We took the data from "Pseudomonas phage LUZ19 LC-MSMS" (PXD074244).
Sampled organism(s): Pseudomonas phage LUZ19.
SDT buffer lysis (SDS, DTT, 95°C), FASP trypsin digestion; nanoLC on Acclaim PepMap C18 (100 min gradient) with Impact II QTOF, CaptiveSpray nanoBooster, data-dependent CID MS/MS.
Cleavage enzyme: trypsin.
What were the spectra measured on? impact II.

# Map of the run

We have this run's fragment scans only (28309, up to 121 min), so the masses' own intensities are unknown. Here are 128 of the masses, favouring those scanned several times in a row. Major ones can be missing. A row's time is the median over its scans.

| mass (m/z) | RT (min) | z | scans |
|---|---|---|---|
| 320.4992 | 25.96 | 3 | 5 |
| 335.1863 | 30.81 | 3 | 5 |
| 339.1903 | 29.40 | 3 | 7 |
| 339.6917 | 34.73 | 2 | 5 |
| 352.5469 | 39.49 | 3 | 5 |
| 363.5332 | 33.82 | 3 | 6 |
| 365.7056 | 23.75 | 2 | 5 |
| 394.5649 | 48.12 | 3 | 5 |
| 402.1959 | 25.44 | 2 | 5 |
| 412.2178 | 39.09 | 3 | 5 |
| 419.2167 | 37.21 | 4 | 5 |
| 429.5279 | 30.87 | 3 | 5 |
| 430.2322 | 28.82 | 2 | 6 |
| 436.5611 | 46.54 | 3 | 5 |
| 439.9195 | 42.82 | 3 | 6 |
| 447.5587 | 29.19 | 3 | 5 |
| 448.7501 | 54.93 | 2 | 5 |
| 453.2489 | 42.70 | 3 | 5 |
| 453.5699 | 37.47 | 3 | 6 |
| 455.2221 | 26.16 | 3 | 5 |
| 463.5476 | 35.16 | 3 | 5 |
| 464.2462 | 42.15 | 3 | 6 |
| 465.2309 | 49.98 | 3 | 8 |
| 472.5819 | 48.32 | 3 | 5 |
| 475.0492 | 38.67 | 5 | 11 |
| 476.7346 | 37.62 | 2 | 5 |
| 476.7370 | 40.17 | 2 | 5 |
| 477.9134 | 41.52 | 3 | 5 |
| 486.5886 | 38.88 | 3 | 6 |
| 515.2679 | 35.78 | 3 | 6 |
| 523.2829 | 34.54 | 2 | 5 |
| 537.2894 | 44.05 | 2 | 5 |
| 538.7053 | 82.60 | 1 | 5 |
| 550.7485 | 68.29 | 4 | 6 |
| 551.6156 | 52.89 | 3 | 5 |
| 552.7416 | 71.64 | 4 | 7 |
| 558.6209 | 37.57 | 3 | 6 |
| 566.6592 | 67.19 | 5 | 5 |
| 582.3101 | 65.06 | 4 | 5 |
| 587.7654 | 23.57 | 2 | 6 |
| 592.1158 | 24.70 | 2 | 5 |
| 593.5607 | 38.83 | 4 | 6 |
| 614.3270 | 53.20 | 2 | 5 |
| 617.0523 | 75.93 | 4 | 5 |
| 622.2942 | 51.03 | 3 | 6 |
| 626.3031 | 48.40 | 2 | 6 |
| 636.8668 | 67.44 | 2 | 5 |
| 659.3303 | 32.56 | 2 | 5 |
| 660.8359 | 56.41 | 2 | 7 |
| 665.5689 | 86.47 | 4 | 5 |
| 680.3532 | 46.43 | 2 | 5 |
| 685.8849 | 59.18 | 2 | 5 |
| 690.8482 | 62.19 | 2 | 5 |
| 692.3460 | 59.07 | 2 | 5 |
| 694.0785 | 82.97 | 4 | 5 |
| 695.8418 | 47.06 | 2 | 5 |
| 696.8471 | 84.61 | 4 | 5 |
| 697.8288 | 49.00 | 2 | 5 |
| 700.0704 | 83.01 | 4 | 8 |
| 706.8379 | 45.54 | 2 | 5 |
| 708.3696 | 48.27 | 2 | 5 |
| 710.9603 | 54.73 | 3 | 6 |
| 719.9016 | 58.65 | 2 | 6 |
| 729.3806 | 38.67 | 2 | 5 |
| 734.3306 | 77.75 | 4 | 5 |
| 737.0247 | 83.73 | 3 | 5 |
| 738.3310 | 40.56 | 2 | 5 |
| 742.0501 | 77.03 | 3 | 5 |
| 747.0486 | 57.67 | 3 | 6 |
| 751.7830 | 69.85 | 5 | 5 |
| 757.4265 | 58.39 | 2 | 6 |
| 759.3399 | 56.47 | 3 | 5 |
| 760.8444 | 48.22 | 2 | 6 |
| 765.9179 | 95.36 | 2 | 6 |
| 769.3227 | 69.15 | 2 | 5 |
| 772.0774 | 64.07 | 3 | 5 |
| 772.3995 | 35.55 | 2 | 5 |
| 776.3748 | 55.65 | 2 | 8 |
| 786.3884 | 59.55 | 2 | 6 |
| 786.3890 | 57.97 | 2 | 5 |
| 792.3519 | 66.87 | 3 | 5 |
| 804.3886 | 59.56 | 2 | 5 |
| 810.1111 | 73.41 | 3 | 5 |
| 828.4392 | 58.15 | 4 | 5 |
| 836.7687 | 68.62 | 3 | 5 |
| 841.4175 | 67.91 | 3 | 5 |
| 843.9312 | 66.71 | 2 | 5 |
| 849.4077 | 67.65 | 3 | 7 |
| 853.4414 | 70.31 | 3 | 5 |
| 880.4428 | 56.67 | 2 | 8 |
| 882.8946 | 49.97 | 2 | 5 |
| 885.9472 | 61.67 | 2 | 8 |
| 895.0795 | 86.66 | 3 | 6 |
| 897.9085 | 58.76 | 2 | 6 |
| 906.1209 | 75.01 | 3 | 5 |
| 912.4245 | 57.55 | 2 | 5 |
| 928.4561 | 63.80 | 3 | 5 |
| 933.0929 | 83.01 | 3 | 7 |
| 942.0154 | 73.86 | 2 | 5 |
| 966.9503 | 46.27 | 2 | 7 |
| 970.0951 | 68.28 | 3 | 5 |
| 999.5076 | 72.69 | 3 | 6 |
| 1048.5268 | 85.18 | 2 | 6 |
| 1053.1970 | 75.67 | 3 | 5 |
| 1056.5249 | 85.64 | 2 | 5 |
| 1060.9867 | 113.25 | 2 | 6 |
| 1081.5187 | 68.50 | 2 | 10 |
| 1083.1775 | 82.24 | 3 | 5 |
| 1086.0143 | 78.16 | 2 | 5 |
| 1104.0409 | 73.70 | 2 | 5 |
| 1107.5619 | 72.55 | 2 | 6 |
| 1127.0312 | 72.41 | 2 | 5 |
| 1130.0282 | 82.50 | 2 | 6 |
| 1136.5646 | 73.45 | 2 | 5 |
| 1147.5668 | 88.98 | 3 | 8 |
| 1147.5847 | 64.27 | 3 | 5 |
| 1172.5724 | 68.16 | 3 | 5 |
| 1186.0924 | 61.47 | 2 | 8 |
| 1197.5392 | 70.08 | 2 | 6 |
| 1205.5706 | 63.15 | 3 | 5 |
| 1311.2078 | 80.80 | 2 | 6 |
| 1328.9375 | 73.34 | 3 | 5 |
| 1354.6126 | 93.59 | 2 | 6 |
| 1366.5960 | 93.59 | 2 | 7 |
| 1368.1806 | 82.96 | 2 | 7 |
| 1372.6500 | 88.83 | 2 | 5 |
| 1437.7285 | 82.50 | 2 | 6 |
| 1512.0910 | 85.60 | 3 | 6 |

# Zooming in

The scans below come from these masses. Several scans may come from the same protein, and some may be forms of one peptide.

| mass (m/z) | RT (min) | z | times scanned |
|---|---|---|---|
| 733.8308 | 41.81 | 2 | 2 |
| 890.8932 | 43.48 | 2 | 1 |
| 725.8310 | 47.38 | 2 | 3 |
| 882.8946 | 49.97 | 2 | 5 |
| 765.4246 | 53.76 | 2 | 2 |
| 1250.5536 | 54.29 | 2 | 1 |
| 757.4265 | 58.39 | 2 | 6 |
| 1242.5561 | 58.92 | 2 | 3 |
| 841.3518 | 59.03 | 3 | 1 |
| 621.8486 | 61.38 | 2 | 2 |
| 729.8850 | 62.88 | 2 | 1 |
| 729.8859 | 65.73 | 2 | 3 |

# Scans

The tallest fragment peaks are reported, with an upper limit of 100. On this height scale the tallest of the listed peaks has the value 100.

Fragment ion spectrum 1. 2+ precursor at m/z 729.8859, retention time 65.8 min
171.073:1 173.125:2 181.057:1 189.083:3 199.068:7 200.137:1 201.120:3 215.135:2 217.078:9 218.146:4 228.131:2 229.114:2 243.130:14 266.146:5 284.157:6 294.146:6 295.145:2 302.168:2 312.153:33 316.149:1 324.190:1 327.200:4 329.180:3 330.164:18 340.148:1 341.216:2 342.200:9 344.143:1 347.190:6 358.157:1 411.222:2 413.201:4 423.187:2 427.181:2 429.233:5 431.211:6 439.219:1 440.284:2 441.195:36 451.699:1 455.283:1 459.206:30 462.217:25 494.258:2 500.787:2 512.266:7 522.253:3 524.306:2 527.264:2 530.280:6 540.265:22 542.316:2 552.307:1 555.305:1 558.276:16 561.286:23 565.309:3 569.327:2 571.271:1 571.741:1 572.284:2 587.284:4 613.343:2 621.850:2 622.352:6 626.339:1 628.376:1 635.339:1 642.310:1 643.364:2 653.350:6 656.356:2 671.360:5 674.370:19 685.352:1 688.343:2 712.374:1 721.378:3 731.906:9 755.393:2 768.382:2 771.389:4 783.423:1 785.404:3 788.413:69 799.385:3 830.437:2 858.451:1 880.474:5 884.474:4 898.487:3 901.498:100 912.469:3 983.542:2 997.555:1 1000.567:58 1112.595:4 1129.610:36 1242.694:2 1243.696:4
Peak annotations: 218.146 y2 +AK, 347.190 y3 +E, 462.217 y4 +D, 561.286 y5 +V, 674.370 y6 +L, 788.413 y7 +N, 901.498 y8 +L, 1000.567 y9 +V, 500.787 y9^2+, 1129.610 y10 +E, 565.309 y10^2+, 1242.694 y11 +L, 621.850 y11^2+, 217.078 b2 +ES, 330.164 b3 +L, 459.206 b4 +E, 558.276 b5 +V, 671.360 b6 +L, 785.404 b7 +N, 898.487 b8 +L, 997.555 b9 +V, 329.180 y3-H2O, 656.356 y6-H2O, 771.389 y7-NH3, 884.474 y8-NH3, 983.542 y9-NH3, 613.343 y11-NH3^2+, 199.068 b2-H2O, 312.153 b3-H2O, 441.195 b4-H2O, 540.265 b5-H2O, 653.350 b6-H2O, 768.382 b7-NH3, 880.474 b8-H2O, 302.168 a3, 431.211 a4, 530.280 a5, 643.364 a6, 721.378 p-NH3^2+, 324.190 int(LEV-H2O), 327.200 int(VLN), 341.216 int(LNL), 342.200 int(LEV), 344.143 int(VDE), 429.233 int(SLEV), 440.284 int(VLNL), 455.283 int(LEVL)
Putative peptide: ESLEVLNLVDEAK
Match probability: 99%
Protein: Head-tail connector protein (gp30, A9J7B4)

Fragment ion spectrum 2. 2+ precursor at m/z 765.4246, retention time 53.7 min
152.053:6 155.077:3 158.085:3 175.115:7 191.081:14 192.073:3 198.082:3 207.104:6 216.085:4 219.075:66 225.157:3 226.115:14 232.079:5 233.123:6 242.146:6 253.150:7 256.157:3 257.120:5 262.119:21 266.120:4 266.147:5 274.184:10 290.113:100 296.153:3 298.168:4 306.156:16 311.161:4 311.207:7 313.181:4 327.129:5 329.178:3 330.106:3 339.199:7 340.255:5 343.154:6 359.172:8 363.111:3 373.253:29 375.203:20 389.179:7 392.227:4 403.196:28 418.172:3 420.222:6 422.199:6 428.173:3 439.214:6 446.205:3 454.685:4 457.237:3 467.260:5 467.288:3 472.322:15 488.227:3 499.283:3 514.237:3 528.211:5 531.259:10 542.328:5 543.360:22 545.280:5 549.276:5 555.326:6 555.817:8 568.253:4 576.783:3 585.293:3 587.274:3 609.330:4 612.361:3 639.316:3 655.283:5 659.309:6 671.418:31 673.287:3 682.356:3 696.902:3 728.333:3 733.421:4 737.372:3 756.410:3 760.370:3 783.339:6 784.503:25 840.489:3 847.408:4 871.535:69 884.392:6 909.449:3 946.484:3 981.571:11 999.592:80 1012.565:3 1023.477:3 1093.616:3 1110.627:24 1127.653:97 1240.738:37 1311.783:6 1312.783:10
Peak annotations: 274.184 y2 +VR, 373.253 y3 +V, 472.322 y4 +V, 543.360 y5 +A, 671.418 y6 +Q, 784.503 y7 +L, 871.535 y8 +S, 999.592 y9 +Q, 1127.653 y10 +Q, 1240.738 y11 +I, 1311.783 y12 +A, 290.113 b3 +M[Oxidation]AA, 403.196 b4 +I, 531.259 b5 +Q, 659.309 b6 +Q, 981.571 y9-H2O, 1110.627 y10-NH3, 555.326 y10-H2O^2+, 555.817 y10-NH3^2+, 612.361 y11-NH3^2+, 339.199 b4-CH4SO, 467.260 b5-CH4SO, 514.237 b5-NH3, 728.333 b7-H2O, 191.081 a2, 262.119 a3, 375.203 a4, 733.421 p-CH4SO^2+, 756.410 p-H2O^2+, 329.178 int(QSL), 457.237 int(IQQS), 1312.783 y12 iso1
Putative peptide: M[Oxidation]AAIQQSLQAVVVR
Match probability: 99%
Protein: Head-tail connector protein (gp30, A9J7B4)

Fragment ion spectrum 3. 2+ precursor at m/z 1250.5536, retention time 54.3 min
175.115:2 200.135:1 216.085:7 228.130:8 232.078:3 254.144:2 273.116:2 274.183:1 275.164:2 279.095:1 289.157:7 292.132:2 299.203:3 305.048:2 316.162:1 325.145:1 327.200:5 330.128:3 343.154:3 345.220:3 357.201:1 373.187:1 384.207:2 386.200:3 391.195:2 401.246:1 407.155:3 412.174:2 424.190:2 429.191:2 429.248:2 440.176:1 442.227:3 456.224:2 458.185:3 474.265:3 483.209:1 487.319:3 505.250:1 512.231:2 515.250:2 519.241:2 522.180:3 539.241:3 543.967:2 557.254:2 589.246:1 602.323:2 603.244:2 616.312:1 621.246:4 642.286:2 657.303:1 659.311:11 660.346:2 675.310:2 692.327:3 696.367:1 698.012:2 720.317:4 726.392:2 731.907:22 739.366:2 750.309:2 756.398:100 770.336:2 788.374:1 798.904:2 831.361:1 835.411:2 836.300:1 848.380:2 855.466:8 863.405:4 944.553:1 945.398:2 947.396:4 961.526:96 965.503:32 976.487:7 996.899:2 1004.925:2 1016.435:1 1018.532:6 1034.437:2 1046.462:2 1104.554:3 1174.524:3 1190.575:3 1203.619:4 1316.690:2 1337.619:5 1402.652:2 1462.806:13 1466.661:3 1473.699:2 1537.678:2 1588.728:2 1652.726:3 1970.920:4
Peak annotations: 274.183 y2 +VR, 345.220 y3 +A, 474.265 y4 +E, 602.323 y6 +GA, 756.398 y8 +PG, 855.466 y9 +V, 1018.532 y10 +Y, 1190.575 y12 +GD, 1337.619 y13 +M[Oxidation], 1466.661 y14 +E, 1537.678 y15 +A, 1652.726 y16 +D, 228.130 b3 +GAV, 327.200 b4 +V, 442.227 b5 +D, 557.254 b6 +D, 720.317 b7 +Y, 848.380 b8 +Q, 1034.437 b10 +DA, 739.366 y8-NH3, 1402.652 y14-CH4SO, 1473.699 y15-CH4SO, 539.241 b6-H2O, 831.361 b8-NH3, 945.398 b9-H2O, 1016.435 b10-H2O, 330.128 int(VDD), 407.155 int(DYQ), 522.180 int(DDYQ)
Putative peptide: GAVVDDYQDAEM[Oxidation]GDYVPGGAEAVR
Match probability: 99%
Protein: Head-tail connector protein (gp30, A9J7B4)

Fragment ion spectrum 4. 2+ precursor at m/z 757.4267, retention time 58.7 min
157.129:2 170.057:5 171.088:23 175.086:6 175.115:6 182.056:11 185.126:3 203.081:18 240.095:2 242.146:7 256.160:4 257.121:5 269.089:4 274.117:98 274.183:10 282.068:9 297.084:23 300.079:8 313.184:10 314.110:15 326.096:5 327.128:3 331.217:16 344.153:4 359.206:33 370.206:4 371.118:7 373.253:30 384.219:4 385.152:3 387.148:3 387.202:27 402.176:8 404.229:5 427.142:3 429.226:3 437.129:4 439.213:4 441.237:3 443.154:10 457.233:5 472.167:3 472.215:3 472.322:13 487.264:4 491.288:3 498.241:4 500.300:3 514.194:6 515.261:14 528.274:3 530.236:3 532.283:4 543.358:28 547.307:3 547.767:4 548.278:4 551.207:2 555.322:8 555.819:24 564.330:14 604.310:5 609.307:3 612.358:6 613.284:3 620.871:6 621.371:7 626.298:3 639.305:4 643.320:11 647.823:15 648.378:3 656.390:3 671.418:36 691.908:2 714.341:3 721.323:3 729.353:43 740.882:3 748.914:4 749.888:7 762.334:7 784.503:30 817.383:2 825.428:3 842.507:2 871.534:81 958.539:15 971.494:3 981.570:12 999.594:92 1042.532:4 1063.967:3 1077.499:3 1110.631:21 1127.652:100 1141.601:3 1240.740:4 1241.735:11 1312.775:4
Compared with scan 2, this peptide measures about 16.00 Da lighter. Recurring here: that scan's y4, y5, y6, y7, y8, y9, y10 and y11. Shifted by that mass: that scan's b3 to 274.117, b4 to 387.202, b5 to 515.261, b6 to 643.320.
Peak annotations: 274.183 y2 +VR, 373.253 y3 +V, 472.322 y4 +V, 543.358 y5 +A, 671.418 y6 +Q, 784.503 y7 +L, 871.534 y8 +S, 999.594 y9 +Q, 500.300 y9^2+, 1127.652 y10 +Q, 564.330 y10^2+, 1240.740 y11 +I, 620.871 y11^2+, 656.390 y12^2+ +A, 691.908 y13^2+ +A, 203.081 b2 +MA, 274.117 b3 +A, 387.202 b4 +I, 515.261 b5 +Q, 643.320 b6 +Q, 971.494 b9 +SLQ, 1042.532 b10 +A, 1141.601 b11 +V, 981.570 y9-H2O, 491.288 y9-H2O^2+, 1110.631 y10-NH3, 555.322 y10-H2O^2+, 555.819 y10-NH3^2+, 612.358 y11-NH3^2+, 498.241 b5-NH3, 626.298 b6-NH3, 825.428 b8-H2O, 748.914 p-NH3^2+, 313.184 int(AIQ), 344.153 int(QQS), 370.206 int(IQQ), 621.371 y11^2+ iso1
Putative peptide: MAAIQQSLQAVVVR
Match probability: 99%
Protein: Head-tail connector protein (gp30, A9J7B4)

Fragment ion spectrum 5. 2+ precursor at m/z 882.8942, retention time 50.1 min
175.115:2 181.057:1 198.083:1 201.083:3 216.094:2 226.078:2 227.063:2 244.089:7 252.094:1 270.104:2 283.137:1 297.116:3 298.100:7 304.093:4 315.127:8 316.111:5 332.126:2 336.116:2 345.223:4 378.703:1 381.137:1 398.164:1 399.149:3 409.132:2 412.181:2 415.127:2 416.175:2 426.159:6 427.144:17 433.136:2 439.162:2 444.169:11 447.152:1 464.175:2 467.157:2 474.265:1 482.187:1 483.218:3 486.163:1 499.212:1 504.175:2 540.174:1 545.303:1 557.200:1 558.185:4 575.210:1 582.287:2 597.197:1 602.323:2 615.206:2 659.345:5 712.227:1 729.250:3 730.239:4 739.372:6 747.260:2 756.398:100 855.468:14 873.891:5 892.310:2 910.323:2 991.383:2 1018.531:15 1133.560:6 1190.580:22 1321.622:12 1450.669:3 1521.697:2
Compared with scan 3, this peptide measures about 735.32 Da lighter. Recurring here: that scan's y3, y4, y6, y8, y9, y10 and y12.
Peak annotations: 345.223 y3 +AVR, 474.265 y4 +E, 545.303 y5 +A, 602.323 y6 +G, 659.345 y7 +G, 756.398 y8 +P, 378.703 y8^2+, 855.468 y9 +V, 1018.531 y10 +Y, 1133.560 y11 +D, 1190.580 y12 +G, 1321.622 y13 +M, 1450.669 y14 +E, 1521.697 y15 +A, 244.089 b2 +QD, 315.127 b3 +A, 444.169 b4 +E, 575.210 b5 +M, 747.260 b7 +GD, 910.323 b8 +Y, 739.372 y8-NH3, 226.078 b2-H2O, 227.063 b2-NH3, 297.116 b3-H2O, 298.100 b3-NH3, 426.159 b4-H2O, 427.144 b4-NH3, 557.200 b5-H2O, 558.185 b5-NH3, 615.206 b6-NH3, 729.250 b7-H2O, 730.239 b7-NH3, 892.310 b8-H2O, 991.383 b9-H2O, 216.094 a2, 416.175 a4, 873.891 p-H2O^2+, 283.137 int(PGGA), 304.093 int(MGD), 316.111 int(DAE), 332.126 int(AEM), 336.116 int(GDY), 412.181 int(PGGAE), 433.136 int(EMGD), 447.152 int(DAEM), 467.157 int(MGDY), 483.218 int(PGGAEA)
Putative peptide: QDAEMGDYVPGGAEAVR
Match probability: 99%
Protein: Head-tail connector protein (gp30, A9J7B4)

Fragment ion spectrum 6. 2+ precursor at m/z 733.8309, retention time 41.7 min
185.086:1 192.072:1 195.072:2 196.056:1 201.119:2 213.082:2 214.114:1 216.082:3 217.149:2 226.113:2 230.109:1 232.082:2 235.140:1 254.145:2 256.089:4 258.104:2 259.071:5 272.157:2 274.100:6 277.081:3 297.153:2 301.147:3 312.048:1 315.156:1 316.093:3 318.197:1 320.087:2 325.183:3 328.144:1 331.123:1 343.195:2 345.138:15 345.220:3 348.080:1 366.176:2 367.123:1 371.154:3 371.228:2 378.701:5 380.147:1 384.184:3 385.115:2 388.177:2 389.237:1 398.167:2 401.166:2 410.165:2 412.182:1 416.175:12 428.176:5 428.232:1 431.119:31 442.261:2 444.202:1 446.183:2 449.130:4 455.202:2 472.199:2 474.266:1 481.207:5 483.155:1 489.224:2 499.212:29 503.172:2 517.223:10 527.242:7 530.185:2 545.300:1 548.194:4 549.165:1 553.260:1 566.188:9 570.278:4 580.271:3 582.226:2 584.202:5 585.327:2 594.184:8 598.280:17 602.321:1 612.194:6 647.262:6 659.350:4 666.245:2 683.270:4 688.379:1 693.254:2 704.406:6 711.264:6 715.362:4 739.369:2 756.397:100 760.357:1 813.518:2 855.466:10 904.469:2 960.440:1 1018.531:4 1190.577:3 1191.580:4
Relative to scan 3, the neutral mass is about 1033.45 Da lighter. Recurring here: that scan's y3, y4, y6, y8, y9, y10 and y12.
Peak annotations: 345.220 y3 +AVR, 474.266 y4 +E, 545.300 y5 +A, 602.321 y6 +G, 659.350 y7 +G, 756.397 y8 +P, 378.701 y8^2+, 855.466 y9 +V, 428.232 y9^2+, 1018.531 y10 +Y, 1190.577 y12 +GD, 277.081 b2 +EM[Oxidation], 449.130 b4 +GD, 612.194 b5 +Y, 711.264 b6 +V, 739.369 y8-NH3, 259.071 b2-H2O, 316.093 b3-H2O, 431.119 b4-H2O, 548.194 b5-CH4SO, 594.184 b5-H2O, 647.262 b6-CH4SO, 693.254 b6-H2O, 584.202 a5, 683.270 a6, 320.087 int(M[Oxidation]GD), 412.182 int(PGGAE), 483.155 int(M[Oxidation]GDY)
Putative peptide: EM[Oxidation]GDYVPGGAEAVR
Match probability: 99%
Protein: Head-tail connector protein (gp30, A9J7B4)

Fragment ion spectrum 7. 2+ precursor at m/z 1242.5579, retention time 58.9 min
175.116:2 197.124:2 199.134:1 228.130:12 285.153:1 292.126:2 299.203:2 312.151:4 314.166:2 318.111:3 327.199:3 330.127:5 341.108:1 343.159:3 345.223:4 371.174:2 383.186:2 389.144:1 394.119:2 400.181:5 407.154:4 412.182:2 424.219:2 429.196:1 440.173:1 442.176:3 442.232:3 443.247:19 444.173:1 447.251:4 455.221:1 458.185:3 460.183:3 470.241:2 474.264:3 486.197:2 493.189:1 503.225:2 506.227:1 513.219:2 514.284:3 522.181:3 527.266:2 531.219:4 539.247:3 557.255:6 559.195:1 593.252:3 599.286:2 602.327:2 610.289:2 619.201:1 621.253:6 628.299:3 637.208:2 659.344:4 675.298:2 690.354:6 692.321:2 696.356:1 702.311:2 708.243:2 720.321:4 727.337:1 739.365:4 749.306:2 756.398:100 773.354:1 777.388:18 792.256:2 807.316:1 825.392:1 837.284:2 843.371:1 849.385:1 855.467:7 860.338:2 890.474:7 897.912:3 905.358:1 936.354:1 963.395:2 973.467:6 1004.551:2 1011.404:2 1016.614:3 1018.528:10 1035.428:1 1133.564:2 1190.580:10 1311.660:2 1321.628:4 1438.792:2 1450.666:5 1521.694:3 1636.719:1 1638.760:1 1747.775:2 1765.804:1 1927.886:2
Against scan 3, the neutral mass is about 15.99 Da lighter. Shared peaks include scan 3's b7, y3, y4, y6, y8, y9, y10 and y12. Moved by the same mass: that scan's y13 to 1321.628, y14 to 1450.666, y15 to 1521.694, y16 to 1636.719.
Peak annotations: 175.116 y1 +R, 345.223 y3 +AV, 474.264 y4 +E, 602.327 y6 +GA, 659.344 y7 +G, 756.398 y8 +P, 855.467 y9 +V, 1018.528 y10 +Y, 1133.564 y11 +D, 1190.580 y12 +G, 1321.628 y13 +M, 1450.666 y14 +E, 1521.694 y15 +A, 1636.719 y16 +D, 1927.886 y18 +YQ, 228.130 b3 +GAV, 327.199 b4 +V, 442.232 b5 +D, 557.255 b6 +D, 720.321 b7 +Y, 963.395 b9 +QD, 739.365 y8-NH3, 1747.775 y17-NH3, 424.219 b5-H2O, 539.247 b6-H2O, 702.311 b7-H2O, 692.321 a7, 292.126 int(YQ), 318.111 int(EMG), 330.127 int(VDD), 407.154 int(DYQ), 412.182 int(PGGAE), 429.196 int(VVDD), 444.173 int(QDAE), 493.189 int(VDDY), 522.181 int(DDYQ)
Putative peptide: GAVVDDYQDAEMGDYVPGGAEAVR
Match probability: 99%
Protein: Head-tail connector protein (gp30, A9J7B4)

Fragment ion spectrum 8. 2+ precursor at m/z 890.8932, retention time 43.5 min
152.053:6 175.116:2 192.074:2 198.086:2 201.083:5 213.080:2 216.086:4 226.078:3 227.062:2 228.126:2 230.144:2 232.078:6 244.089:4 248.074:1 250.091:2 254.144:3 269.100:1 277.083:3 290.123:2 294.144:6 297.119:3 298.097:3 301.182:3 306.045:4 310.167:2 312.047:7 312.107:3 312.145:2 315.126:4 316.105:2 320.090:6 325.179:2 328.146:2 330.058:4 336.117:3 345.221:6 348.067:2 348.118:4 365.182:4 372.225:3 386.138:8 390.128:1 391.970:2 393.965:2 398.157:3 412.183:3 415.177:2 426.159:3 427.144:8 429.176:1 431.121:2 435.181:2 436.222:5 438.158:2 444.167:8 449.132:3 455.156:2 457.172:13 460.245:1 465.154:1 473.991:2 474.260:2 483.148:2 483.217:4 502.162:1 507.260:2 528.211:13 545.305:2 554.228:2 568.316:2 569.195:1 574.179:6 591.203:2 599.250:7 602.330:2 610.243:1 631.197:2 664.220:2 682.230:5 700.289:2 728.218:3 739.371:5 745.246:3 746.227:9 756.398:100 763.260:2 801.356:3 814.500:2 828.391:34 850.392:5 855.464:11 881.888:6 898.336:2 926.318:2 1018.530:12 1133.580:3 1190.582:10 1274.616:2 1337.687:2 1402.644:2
Against scan 5, the neutral mass is about 16.00 Da heavier. The peaks in common include that scan's y4, y5, y6, y8, y9, y10, y11 and y12. Moved by the same mass: that scan's b5 to 591.203, b7 to 763.260, b8 to 926.318.
Peak annotations: 175.116 y1 +R, 345.221 y3 +AV, 474.260 y4 +E, 545.305 y5 +A, 602.330 y6 +G, 756.398 y8 +PG, 855.464 y9 +V, 1018.530 y10 +Y, 1133.580 y11 +D, 1190.582 y12 +G, 244.089 b2 +QD, 315.126 b3 +A, 444.167 b4 +E, 591.203 b5 +M[Oxidation], 763.260 b7 +GD, 926.318 b8 +Y, 739.371 y8-NH3, 226.078 b2-H2O, 227.062 b2-NH3, 297.119 b3-H2O, 426.159 b4-H2O, 427.144 b4-NH3, 574.179 b5-NH3, 631.197 b6-NH3, 745.246 b7-H2O, 746.227 b7-NH3, 881.888 p-H2O^2+, 277.083 int(EM[Oxidation]), 320.090 int(M[Oxidation]GD), 336.117 int(GDY), 348.118 int(AEM[Oxidation]), 412.183 int(PGGAE), 449.132 int(EM[Oxidation]GD), 483.217 int(PGGAEA)
Putative peptide: QDAEM[Oxidation]GDYVPGGAEAVR
Match probability: 99%
Protein: Head-tail connector protein (gp30, A9J7B4)

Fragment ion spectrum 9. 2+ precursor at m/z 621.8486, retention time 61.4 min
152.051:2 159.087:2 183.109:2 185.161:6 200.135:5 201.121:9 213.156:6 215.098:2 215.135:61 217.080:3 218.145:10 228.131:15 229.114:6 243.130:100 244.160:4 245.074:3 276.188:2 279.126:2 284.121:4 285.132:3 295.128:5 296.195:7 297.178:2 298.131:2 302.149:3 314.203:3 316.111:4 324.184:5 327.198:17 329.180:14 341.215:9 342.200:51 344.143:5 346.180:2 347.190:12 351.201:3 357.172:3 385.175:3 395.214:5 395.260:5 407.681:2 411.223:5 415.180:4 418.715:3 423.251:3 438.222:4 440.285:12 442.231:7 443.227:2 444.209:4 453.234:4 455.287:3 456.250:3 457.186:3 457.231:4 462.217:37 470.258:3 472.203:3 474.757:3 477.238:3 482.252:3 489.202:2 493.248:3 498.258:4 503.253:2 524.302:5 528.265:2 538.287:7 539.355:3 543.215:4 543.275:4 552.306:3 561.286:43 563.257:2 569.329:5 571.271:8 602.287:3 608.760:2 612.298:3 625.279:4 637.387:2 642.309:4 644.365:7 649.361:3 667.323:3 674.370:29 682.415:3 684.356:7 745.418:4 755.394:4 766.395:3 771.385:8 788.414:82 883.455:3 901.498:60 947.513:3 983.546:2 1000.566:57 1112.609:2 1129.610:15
Relative to scan 1, this peptide measures about 216.07 Da lighter. The peaks in common include scan 1's y3, y4, y5, y6, y7, y8, y9 and y10. Shifted by that mass: scan 1's b4 to 243.130 (b2 here), b5 to 342.200 (b3 here), b6 to 455.287 (b4 here), b7 to 569.329 (b5 here), b8 to 682.415 (b6 here).
Peak annotations: 347.190 y3 +EAK, 462.217 y4 +D, 561.286 y5 +V, 674.370 y6 +L, 788.414 y7 +N, 901.498 y8 +L, 1000.566 y9 +V, 1129.610 y10 +E, 243.130 b2 +LE, 342.200 b3 +V, 455.287 b4 +L, 569.329 b5 +N, 682.415 b6 +L, 201.121 y2-NH3, 329.180 y3-H2O, 444.209 y4-H2O, 543.275 y5-H2O, 771.385 y7-NH3, 983.546 y9-NH3, 552.306 b5-NH3, 215.135 a2, 314.203 a3, 316.111 int(DEA), 344.143 int(VDE), 415.180 int(VDEA), 440.285 int(VLNL), 442.231 int(NLVD), 457.231 int(LVDE)
Putative peptide: LEVLNLVDEAK
Match probability: 99%
Protein: Head-tail connector protein (gp30, A9J7B4)

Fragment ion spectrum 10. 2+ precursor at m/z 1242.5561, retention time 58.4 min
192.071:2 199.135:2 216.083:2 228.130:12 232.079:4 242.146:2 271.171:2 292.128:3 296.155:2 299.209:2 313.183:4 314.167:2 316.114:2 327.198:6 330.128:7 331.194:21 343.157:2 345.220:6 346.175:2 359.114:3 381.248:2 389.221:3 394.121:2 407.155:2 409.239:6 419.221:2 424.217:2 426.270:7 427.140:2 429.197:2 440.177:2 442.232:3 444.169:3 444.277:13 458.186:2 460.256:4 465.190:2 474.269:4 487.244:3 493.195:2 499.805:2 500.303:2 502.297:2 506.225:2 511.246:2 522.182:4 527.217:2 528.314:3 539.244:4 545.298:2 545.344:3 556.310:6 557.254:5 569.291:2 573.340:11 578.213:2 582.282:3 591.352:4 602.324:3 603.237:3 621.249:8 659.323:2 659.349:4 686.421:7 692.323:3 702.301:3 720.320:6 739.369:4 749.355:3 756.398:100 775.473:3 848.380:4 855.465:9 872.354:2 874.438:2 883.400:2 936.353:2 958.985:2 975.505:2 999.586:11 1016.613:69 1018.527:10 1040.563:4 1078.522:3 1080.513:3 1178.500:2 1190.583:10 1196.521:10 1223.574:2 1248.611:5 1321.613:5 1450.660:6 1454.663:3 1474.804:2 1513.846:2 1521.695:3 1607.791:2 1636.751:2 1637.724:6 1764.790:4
The same precursor as scan 7. Shared peaks include that scan's y8, y9, y10, y12, y13, y14, y15 and y16.
Peak annotations: 345.220 y3 +AVR, 474.269 y4 +E, 545.298 y5 +A, 602.324 y6 +G, 659.349 y7 +G, 756.398 y8 +P, 855.465 y9 +V, 1018.527 y10 +Y, 1190.583 y12 +GD, 1321.613 y13 +M, 1450.660 y14 +E, 1521.695 y15 +A, 1636.751 y16 +D, 1764.790 y17 +Q, 1178.500 y22^2+, 327.198 b4, 442.232 b5 +D, 557.254 b6 +D, 720.320 b7 +Y, 848.380 b8 +Q, 739.369 y8-NH3, 424.217 b5-H2O, 539.244 b6-H2O, 702.301 b7-H2O, 299.209 a4, 692.323 a7, 316.114 int(DAE), 330.128 int(VDD), 394.121 int(DDY), 407.155 int(DYQ), 429.197 int(VVDD), 444.169 int(QDAE), 493.195 int(VDDY), 522.182 int(DDYQ)
Putative peptide: GAVVDDYQDAEMGDYVPGGAEAVR
Match probability: 99%
Protein: Head-tail connector protein (gp30, A9J7B4)

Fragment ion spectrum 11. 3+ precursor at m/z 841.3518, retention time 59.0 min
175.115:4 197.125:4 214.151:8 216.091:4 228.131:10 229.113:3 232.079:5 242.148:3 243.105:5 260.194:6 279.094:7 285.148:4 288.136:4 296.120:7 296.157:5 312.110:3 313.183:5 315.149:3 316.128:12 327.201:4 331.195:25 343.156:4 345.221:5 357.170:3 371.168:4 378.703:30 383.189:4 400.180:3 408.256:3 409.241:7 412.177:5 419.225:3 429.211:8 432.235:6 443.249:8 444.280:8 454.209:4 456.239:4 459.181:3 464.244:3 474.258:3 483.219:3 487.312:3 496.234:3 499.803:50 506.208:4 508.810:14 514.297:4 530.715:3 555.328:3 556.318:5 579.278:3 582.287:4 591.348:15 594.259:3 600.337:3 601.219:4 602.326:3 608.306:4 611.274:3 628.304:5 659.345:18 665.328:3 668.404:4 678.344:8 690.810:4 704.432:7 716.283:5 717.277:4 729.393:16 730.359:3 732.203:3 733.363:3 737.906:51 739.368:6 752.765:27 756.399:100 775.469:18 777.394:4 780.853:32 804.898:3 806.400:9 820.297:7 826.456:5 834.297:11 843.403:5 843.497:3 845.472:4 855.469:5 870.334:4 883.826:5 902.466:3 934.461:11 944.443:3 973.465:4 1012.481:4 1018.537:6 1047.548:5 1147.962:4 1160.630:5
Peak annotations: 345.221 y3 +AVR, 602.326 y6 +GAE, 659.345 y7 +G, 756.399 y8 +P, 378.703 y8^2+, 855.469 y9 +V, 1018.537 y10 +Y, 1147.962 y21^2+, 228.131 b3 +GAV, 327.201 b4 +V, 739.368 y8-NH3, 483.219 int(PGGAEA)
Putative peptide: GAVVDDYQDAEMGDYVPGGAEAVR with a calcium ion in place of two protons (+37.947 Da); the site is not settled
Match probability: 40%
Protein: Head-tail connector protein (gp30, A9J7B4), if the peptide is right

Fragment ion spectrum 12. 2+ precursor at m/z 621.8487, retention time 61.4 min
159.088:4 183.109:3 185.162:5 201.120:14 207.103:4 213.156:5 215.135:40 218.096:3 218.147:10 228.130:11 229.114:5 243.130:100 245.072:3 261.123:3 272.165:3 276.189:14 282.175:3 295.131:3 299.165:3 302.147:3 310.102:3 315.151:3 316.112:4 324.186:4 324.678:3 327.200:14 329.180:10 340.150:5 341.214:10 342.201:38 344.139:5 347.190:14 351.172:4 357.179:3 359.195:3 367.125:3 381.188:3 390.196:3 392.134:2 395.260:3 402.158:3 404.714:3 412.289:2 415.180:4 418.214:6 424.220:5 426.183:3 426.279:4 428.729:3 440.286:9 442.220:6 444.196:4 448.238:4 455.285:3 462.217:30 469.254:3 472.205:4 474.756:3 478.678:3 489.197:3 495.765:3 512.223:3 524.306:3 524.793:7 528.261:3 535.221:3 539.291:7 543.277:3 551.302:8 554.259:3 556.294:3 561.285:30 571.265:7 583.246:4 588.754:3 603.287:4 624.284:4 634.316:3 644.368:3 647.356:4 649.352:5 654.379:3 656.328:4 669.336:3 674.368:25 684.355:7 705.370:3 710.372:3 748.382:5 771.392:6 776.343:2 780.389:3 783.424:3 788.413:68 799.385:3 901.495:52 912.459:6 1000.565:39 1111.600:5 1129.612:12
The same precursor as scan 9 and at about the same time. The peaks in common include scan 9's y3, y4, y5, y6, y7, y8, y9 and y10.
Peak annotations: 218.147 y2 +AK, 347.190 y3 +E, 462.217 y4 +D, 561.285 y5 +V, 674.368 y6 +L, 788.413 y7 +N, 901.495 y8 +L, 1000.565 y9 +V, 1129.612 y10 +E, 243.130 b2 +LE, 342.201 b3 +V, 455.285 b4 +L, 201.120 y2-NH3, 329.180 y3-H2O, 543.277 y5-H2O, 771.392 y7-NH3, 1111.600 y10-H2O, 556.294 y10-H2O^2+, 324.186 b3-H2O, 215.135 a2, 316.112 int(DEA), 327.200 int(VLN), 341.214 int(LNL), 415.180 int(VDEA), 440.286 int(VLNL)
Putative peptide: LEVLNLVDEAK
Match probability: 99%
Protein: Head-tail connector protein (gp30, A9J7B4)

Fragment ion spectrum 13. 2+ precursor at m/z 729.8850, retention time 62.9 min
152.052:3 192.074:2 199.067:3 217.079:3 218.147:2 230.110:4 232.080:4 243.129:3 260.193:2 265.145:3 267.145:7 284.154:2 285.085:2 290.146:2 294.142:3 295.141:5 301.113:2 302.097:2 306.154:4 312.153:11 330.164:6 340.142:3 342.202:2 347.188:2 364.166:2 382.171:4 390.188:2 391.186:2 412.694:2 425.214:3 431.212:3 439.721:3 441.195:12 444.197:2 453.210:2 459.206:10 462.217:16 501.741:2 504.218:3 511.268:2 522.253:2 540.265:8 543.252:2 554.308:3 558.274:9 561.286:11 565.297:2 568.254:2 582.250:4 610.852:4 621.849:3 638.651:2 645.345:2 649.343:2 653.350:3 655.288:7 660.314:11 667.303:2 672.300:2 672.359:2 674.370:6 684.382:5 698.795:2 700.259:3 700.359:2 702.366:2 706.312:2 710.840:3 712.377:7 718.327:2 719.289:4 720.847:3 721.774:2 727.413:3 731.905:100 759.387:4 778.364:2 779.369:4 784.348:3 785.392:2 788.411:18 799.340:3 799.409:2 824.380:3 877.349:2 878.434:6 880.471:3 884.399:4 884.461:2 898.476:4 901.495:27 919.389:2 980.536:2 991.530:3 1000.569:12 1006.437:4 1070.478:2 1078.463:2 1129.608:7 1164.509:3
The same precursor as scan 1, but 3 min earlier. Recurring here: that scan's y5, y6, y7, y8, y9, y10, y10^2+ and y11^2+.
Peak annotations: 218.147 y2 +AK, 347.188 y3 +E, 462.217 y4 +D, 561.286 y5 +V, 674.370 y6 +L, 788.411 y7 +N, 901.495 y8 +L, 1000.569 y9 +V, 1129.608 y10 +E, 565.297 y10^2+, 621.849 y11^2+ +L, 217.079 b2 +ES, 330.164 b3 +L, 459.206 b4 +E, 558.274 b5 +V, 785.392 b7 +LN, 898.476 b8 +L, 884.461 y8-NH3, 199.067 b2-H2O, 312.153 b3-H2O, 441.195 b4-H2O, 540.265 b5-H2O, 653.350 b6-H2O, 880.471 b8-H2O, 980.536 b9-NH3, 431.212 a4, 342.202 int(LEV)
Putative peptide: ESLEVLNLVDEAK
Match probability: 99%
Protein: Head-tail connector protein (gp30, A9J7B4)

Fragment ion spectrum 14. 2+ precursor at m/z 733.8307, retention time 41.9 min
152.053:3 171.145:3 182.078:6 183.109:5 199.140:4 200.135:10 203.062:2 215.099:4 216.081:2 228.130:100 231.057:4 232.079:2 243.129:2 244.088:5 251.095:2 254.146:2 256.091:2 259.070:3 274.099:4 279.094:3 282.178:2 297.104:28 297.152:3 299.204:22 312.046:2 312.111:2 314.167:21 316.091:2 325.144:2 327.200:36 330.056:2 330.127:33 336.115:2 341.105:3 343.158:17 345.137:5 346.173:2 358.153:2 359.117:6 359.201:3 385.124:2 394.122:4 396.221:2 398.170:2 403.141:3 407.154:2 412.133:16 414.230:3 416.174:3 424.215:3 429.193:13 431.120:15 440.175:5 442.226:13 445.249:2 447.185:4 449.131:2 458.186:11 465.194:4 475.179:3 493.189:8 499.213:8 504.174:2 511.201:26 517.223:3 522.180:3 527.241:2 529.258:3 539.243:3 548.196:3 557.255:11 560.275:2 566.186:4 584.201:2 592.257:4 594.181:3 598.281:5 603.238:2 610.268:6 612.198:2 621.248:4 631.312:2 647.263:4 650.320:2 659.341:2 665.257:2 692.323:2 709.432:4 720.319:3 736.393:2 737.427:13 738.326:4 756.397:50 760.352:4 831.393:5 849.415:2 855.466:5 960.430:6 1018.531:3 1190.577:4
The same precursor as scan 6 and at about the same time. Recurring here: scan 6's b4, b5, y7, y8, y9, y10 and y12.
Peak annotations: 659.341 y7, 756.397 y8 +P, 855.466 y9 +V, 1018.531 y10 +Y, 1190.577 y12 +GD, 449.131 b4, 612.198 b5 +Y, 259.070 b2-H2O, 316.091 b3-H2O, 431.120 b4-H2O, 548.196 b5-CH4SO, 594.181 b5-H2O, 647.263 b6-CH4SO, 584.201 a5
Putative peptide: EM[Oxidation]GDYVPGGAEAVR
Match probability: 70%
Protein: Head-tail connector protein (gp30, A9J7B4), if the peptide is right

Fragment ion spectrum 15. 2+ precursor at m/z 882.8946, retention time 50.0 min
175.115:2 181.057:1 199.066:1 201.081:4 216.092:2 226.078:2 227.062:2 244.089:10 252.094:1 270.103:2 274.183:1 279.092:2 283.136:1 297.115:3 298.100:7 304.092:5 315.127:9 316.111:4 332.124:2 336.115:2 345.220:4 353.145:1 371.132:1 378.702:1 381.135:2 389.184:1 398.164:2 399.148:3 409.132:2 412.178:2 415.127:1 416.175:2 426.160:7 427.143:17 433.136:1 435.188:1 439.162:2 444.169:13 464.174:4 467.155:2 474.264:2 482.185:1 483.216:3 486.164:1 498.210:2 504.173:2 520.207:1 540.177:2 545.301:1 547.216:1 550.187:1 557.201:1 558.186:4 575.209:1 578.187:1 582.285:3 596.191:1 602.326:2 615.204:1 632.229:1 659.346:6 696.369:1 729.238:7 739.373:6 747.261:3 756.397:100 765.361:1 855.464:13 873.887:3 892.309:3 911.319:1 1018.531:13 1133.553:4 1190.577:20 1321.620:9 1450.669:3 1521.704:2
Same precursor as scan 5 and at about the same time. Recurring here: that scan's y8^2+, y9, y10, y11, y12, y13, y14 and y15.
Peak annotations: 274.183 y2 +VR, 345.220 y3 +A, 474.264 y4 +E, 545.301 y5 +A, 602.326 y6 +G, 659.346 y7 +G, 756.397 y8 +P, 378.702 y8^2+, 855.464 y9 +V, 1018.531 y10 +Y, 1133.553 y11 +D, 1190.577 y12 +G, 1321.620 y13 +M, 1450.669 y14 +E, 1521.704 y15 +A, 244.089 b2 +QD, 315.127 b3 +A, 444.169 b4 +E, 575.209 b5 +M, 632.229 b6 +G, 747.261 b7 +D, 739.373 y8-NH3, 226.078 b2-H2O, 227.062 b2-NH3, 297.115 b3-H2O, 298.100 b3-NH3, 426.160 b4-H2O, 427.143 b4-NH3, 557.201 b5-H2O, 558.186 b5-NH3, 615.204 b6-NH3, 729.238 b7-H2O, 892.309 b8-H2O, 416.175 a4, 547.216 a5, 873.887 p-H2O^2+, 304.092 int(MGD), 316.111 int(DAE), 332.124 int(AEM), 336.115 int(GDY), 412.178 int(PGGAE), 433.136 int(EMGD), 435.188 int(GDYV), 467.155 int(MGDY), 483.216 int(PGGAEA)
Putative peptide: QDAEMGDYVPGGAEAVR
Match probability: 99%
Protein: Head-tail connector protein (gp30, A9J7B4)

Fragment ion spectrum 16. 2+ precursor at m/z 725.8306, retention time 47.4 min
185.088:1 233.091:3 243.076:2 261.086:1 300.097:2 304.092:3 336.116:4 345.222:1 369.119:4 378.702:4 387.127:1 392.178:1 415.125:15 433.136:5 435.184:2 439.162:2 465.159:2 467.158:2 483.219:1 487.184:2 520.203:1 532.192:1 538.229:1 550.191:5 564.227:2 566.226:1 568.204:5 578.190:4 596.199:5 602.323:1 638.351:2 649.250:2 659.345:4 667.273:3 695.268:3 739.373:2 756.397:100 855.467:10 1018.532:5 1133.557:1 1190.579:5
Against scan 6, the neutral mass is about 16.00 Da lighter. The peaks in common include scan 6's y3, y6, y7, y8, y8^2+, y9, y10 and y12. Shifted by that mass: that scan's b2 to 261.086, b4 to 433.136, b5 to 596.199, b6 to 695.268.
Peak annotations: 345.222 y3 +AVR, 602.323 y6 +GAE, 659.345 y7 +G, 756.397 y8 +P, 378.702 y8^2+, 855.467 y9 +V, 1018.532 y10 +Y, 1133.557 y11 +D, 1190.579 y12 +G, 261.086 b2 +EM, 433.136 b4 +GD, 596.199 b5 +Y, 695.268 b6 +V, 739.373 y8-NH3, 243.076 b2-H2O, 300.097 b3-H2O, 415.125 b4-H2O, 578.190 b5-H2O, 233.091 a2, 568.204 a5, 667.273 a6, 336.116 int(GDY), 435.184 int(GDYV), 467.158 int(MGDY), 483.219 int(PGGAEA)
Putative peptide: EMGDYVPGGAEAVR
Match probability: 99%
Protein: Head-tail connector protein (gp30, A9J7B4)

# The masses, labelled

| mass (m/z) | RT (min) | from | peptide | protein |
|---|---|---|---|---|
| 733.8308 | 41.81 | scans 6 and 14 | EM[Oxidation]GDYVPGGAEAVR | gp30 |
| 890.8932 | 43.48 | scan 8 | QDAEM[Oxidation]GDYVPGGAEAVR | gp30 |
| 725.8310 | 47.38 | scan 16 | EMGDYVPGGAEAVR | gp30 |
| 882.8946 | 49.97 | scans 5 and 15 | QDAEMGDYVPGGAEAVR | gp30 |
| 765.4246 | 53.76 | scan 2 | M[Oxidation]AAIQQSLQAVVVR | gp30 |
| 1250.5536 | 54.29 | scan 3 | GAVVDDYQDAEM[Oxidation]GDYVPGGAEAVR | gp30 |
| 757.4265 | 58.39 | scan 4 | MAAIQQSLQAVVVR | gp30 |
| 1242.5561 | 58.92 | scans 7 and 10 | GAVVDDYQDAEMGDYVPGGAEAVR | gp30 |
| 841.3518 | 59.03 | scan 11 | GAVVDDYQDAEMGDYVPGGAEAVR + a calcium ion in place of two protons (+37.947 Da) (site open) (only a guess) | gp30, if the peptide is right |
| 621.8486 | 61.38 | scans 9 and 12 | LEVLNLVDEAK | gp30 |
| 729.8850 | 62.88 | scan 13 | ESLEVLNLVDEAK | gp30 |
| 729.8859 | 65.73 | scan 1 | ESLEVLNLVDEAK | gp30 |

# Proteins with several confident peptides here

- Scans 1, 2, 3, 4, 5, 6, 7, 8, 9, 10, 12, 13, 15 and 16: 6 peptides of Head-tail connector protein (gp30, A9J7B4). These scans cover residues 280-316 and 326-339 of its 510 residues. Scans 11 and 14 may belong here too.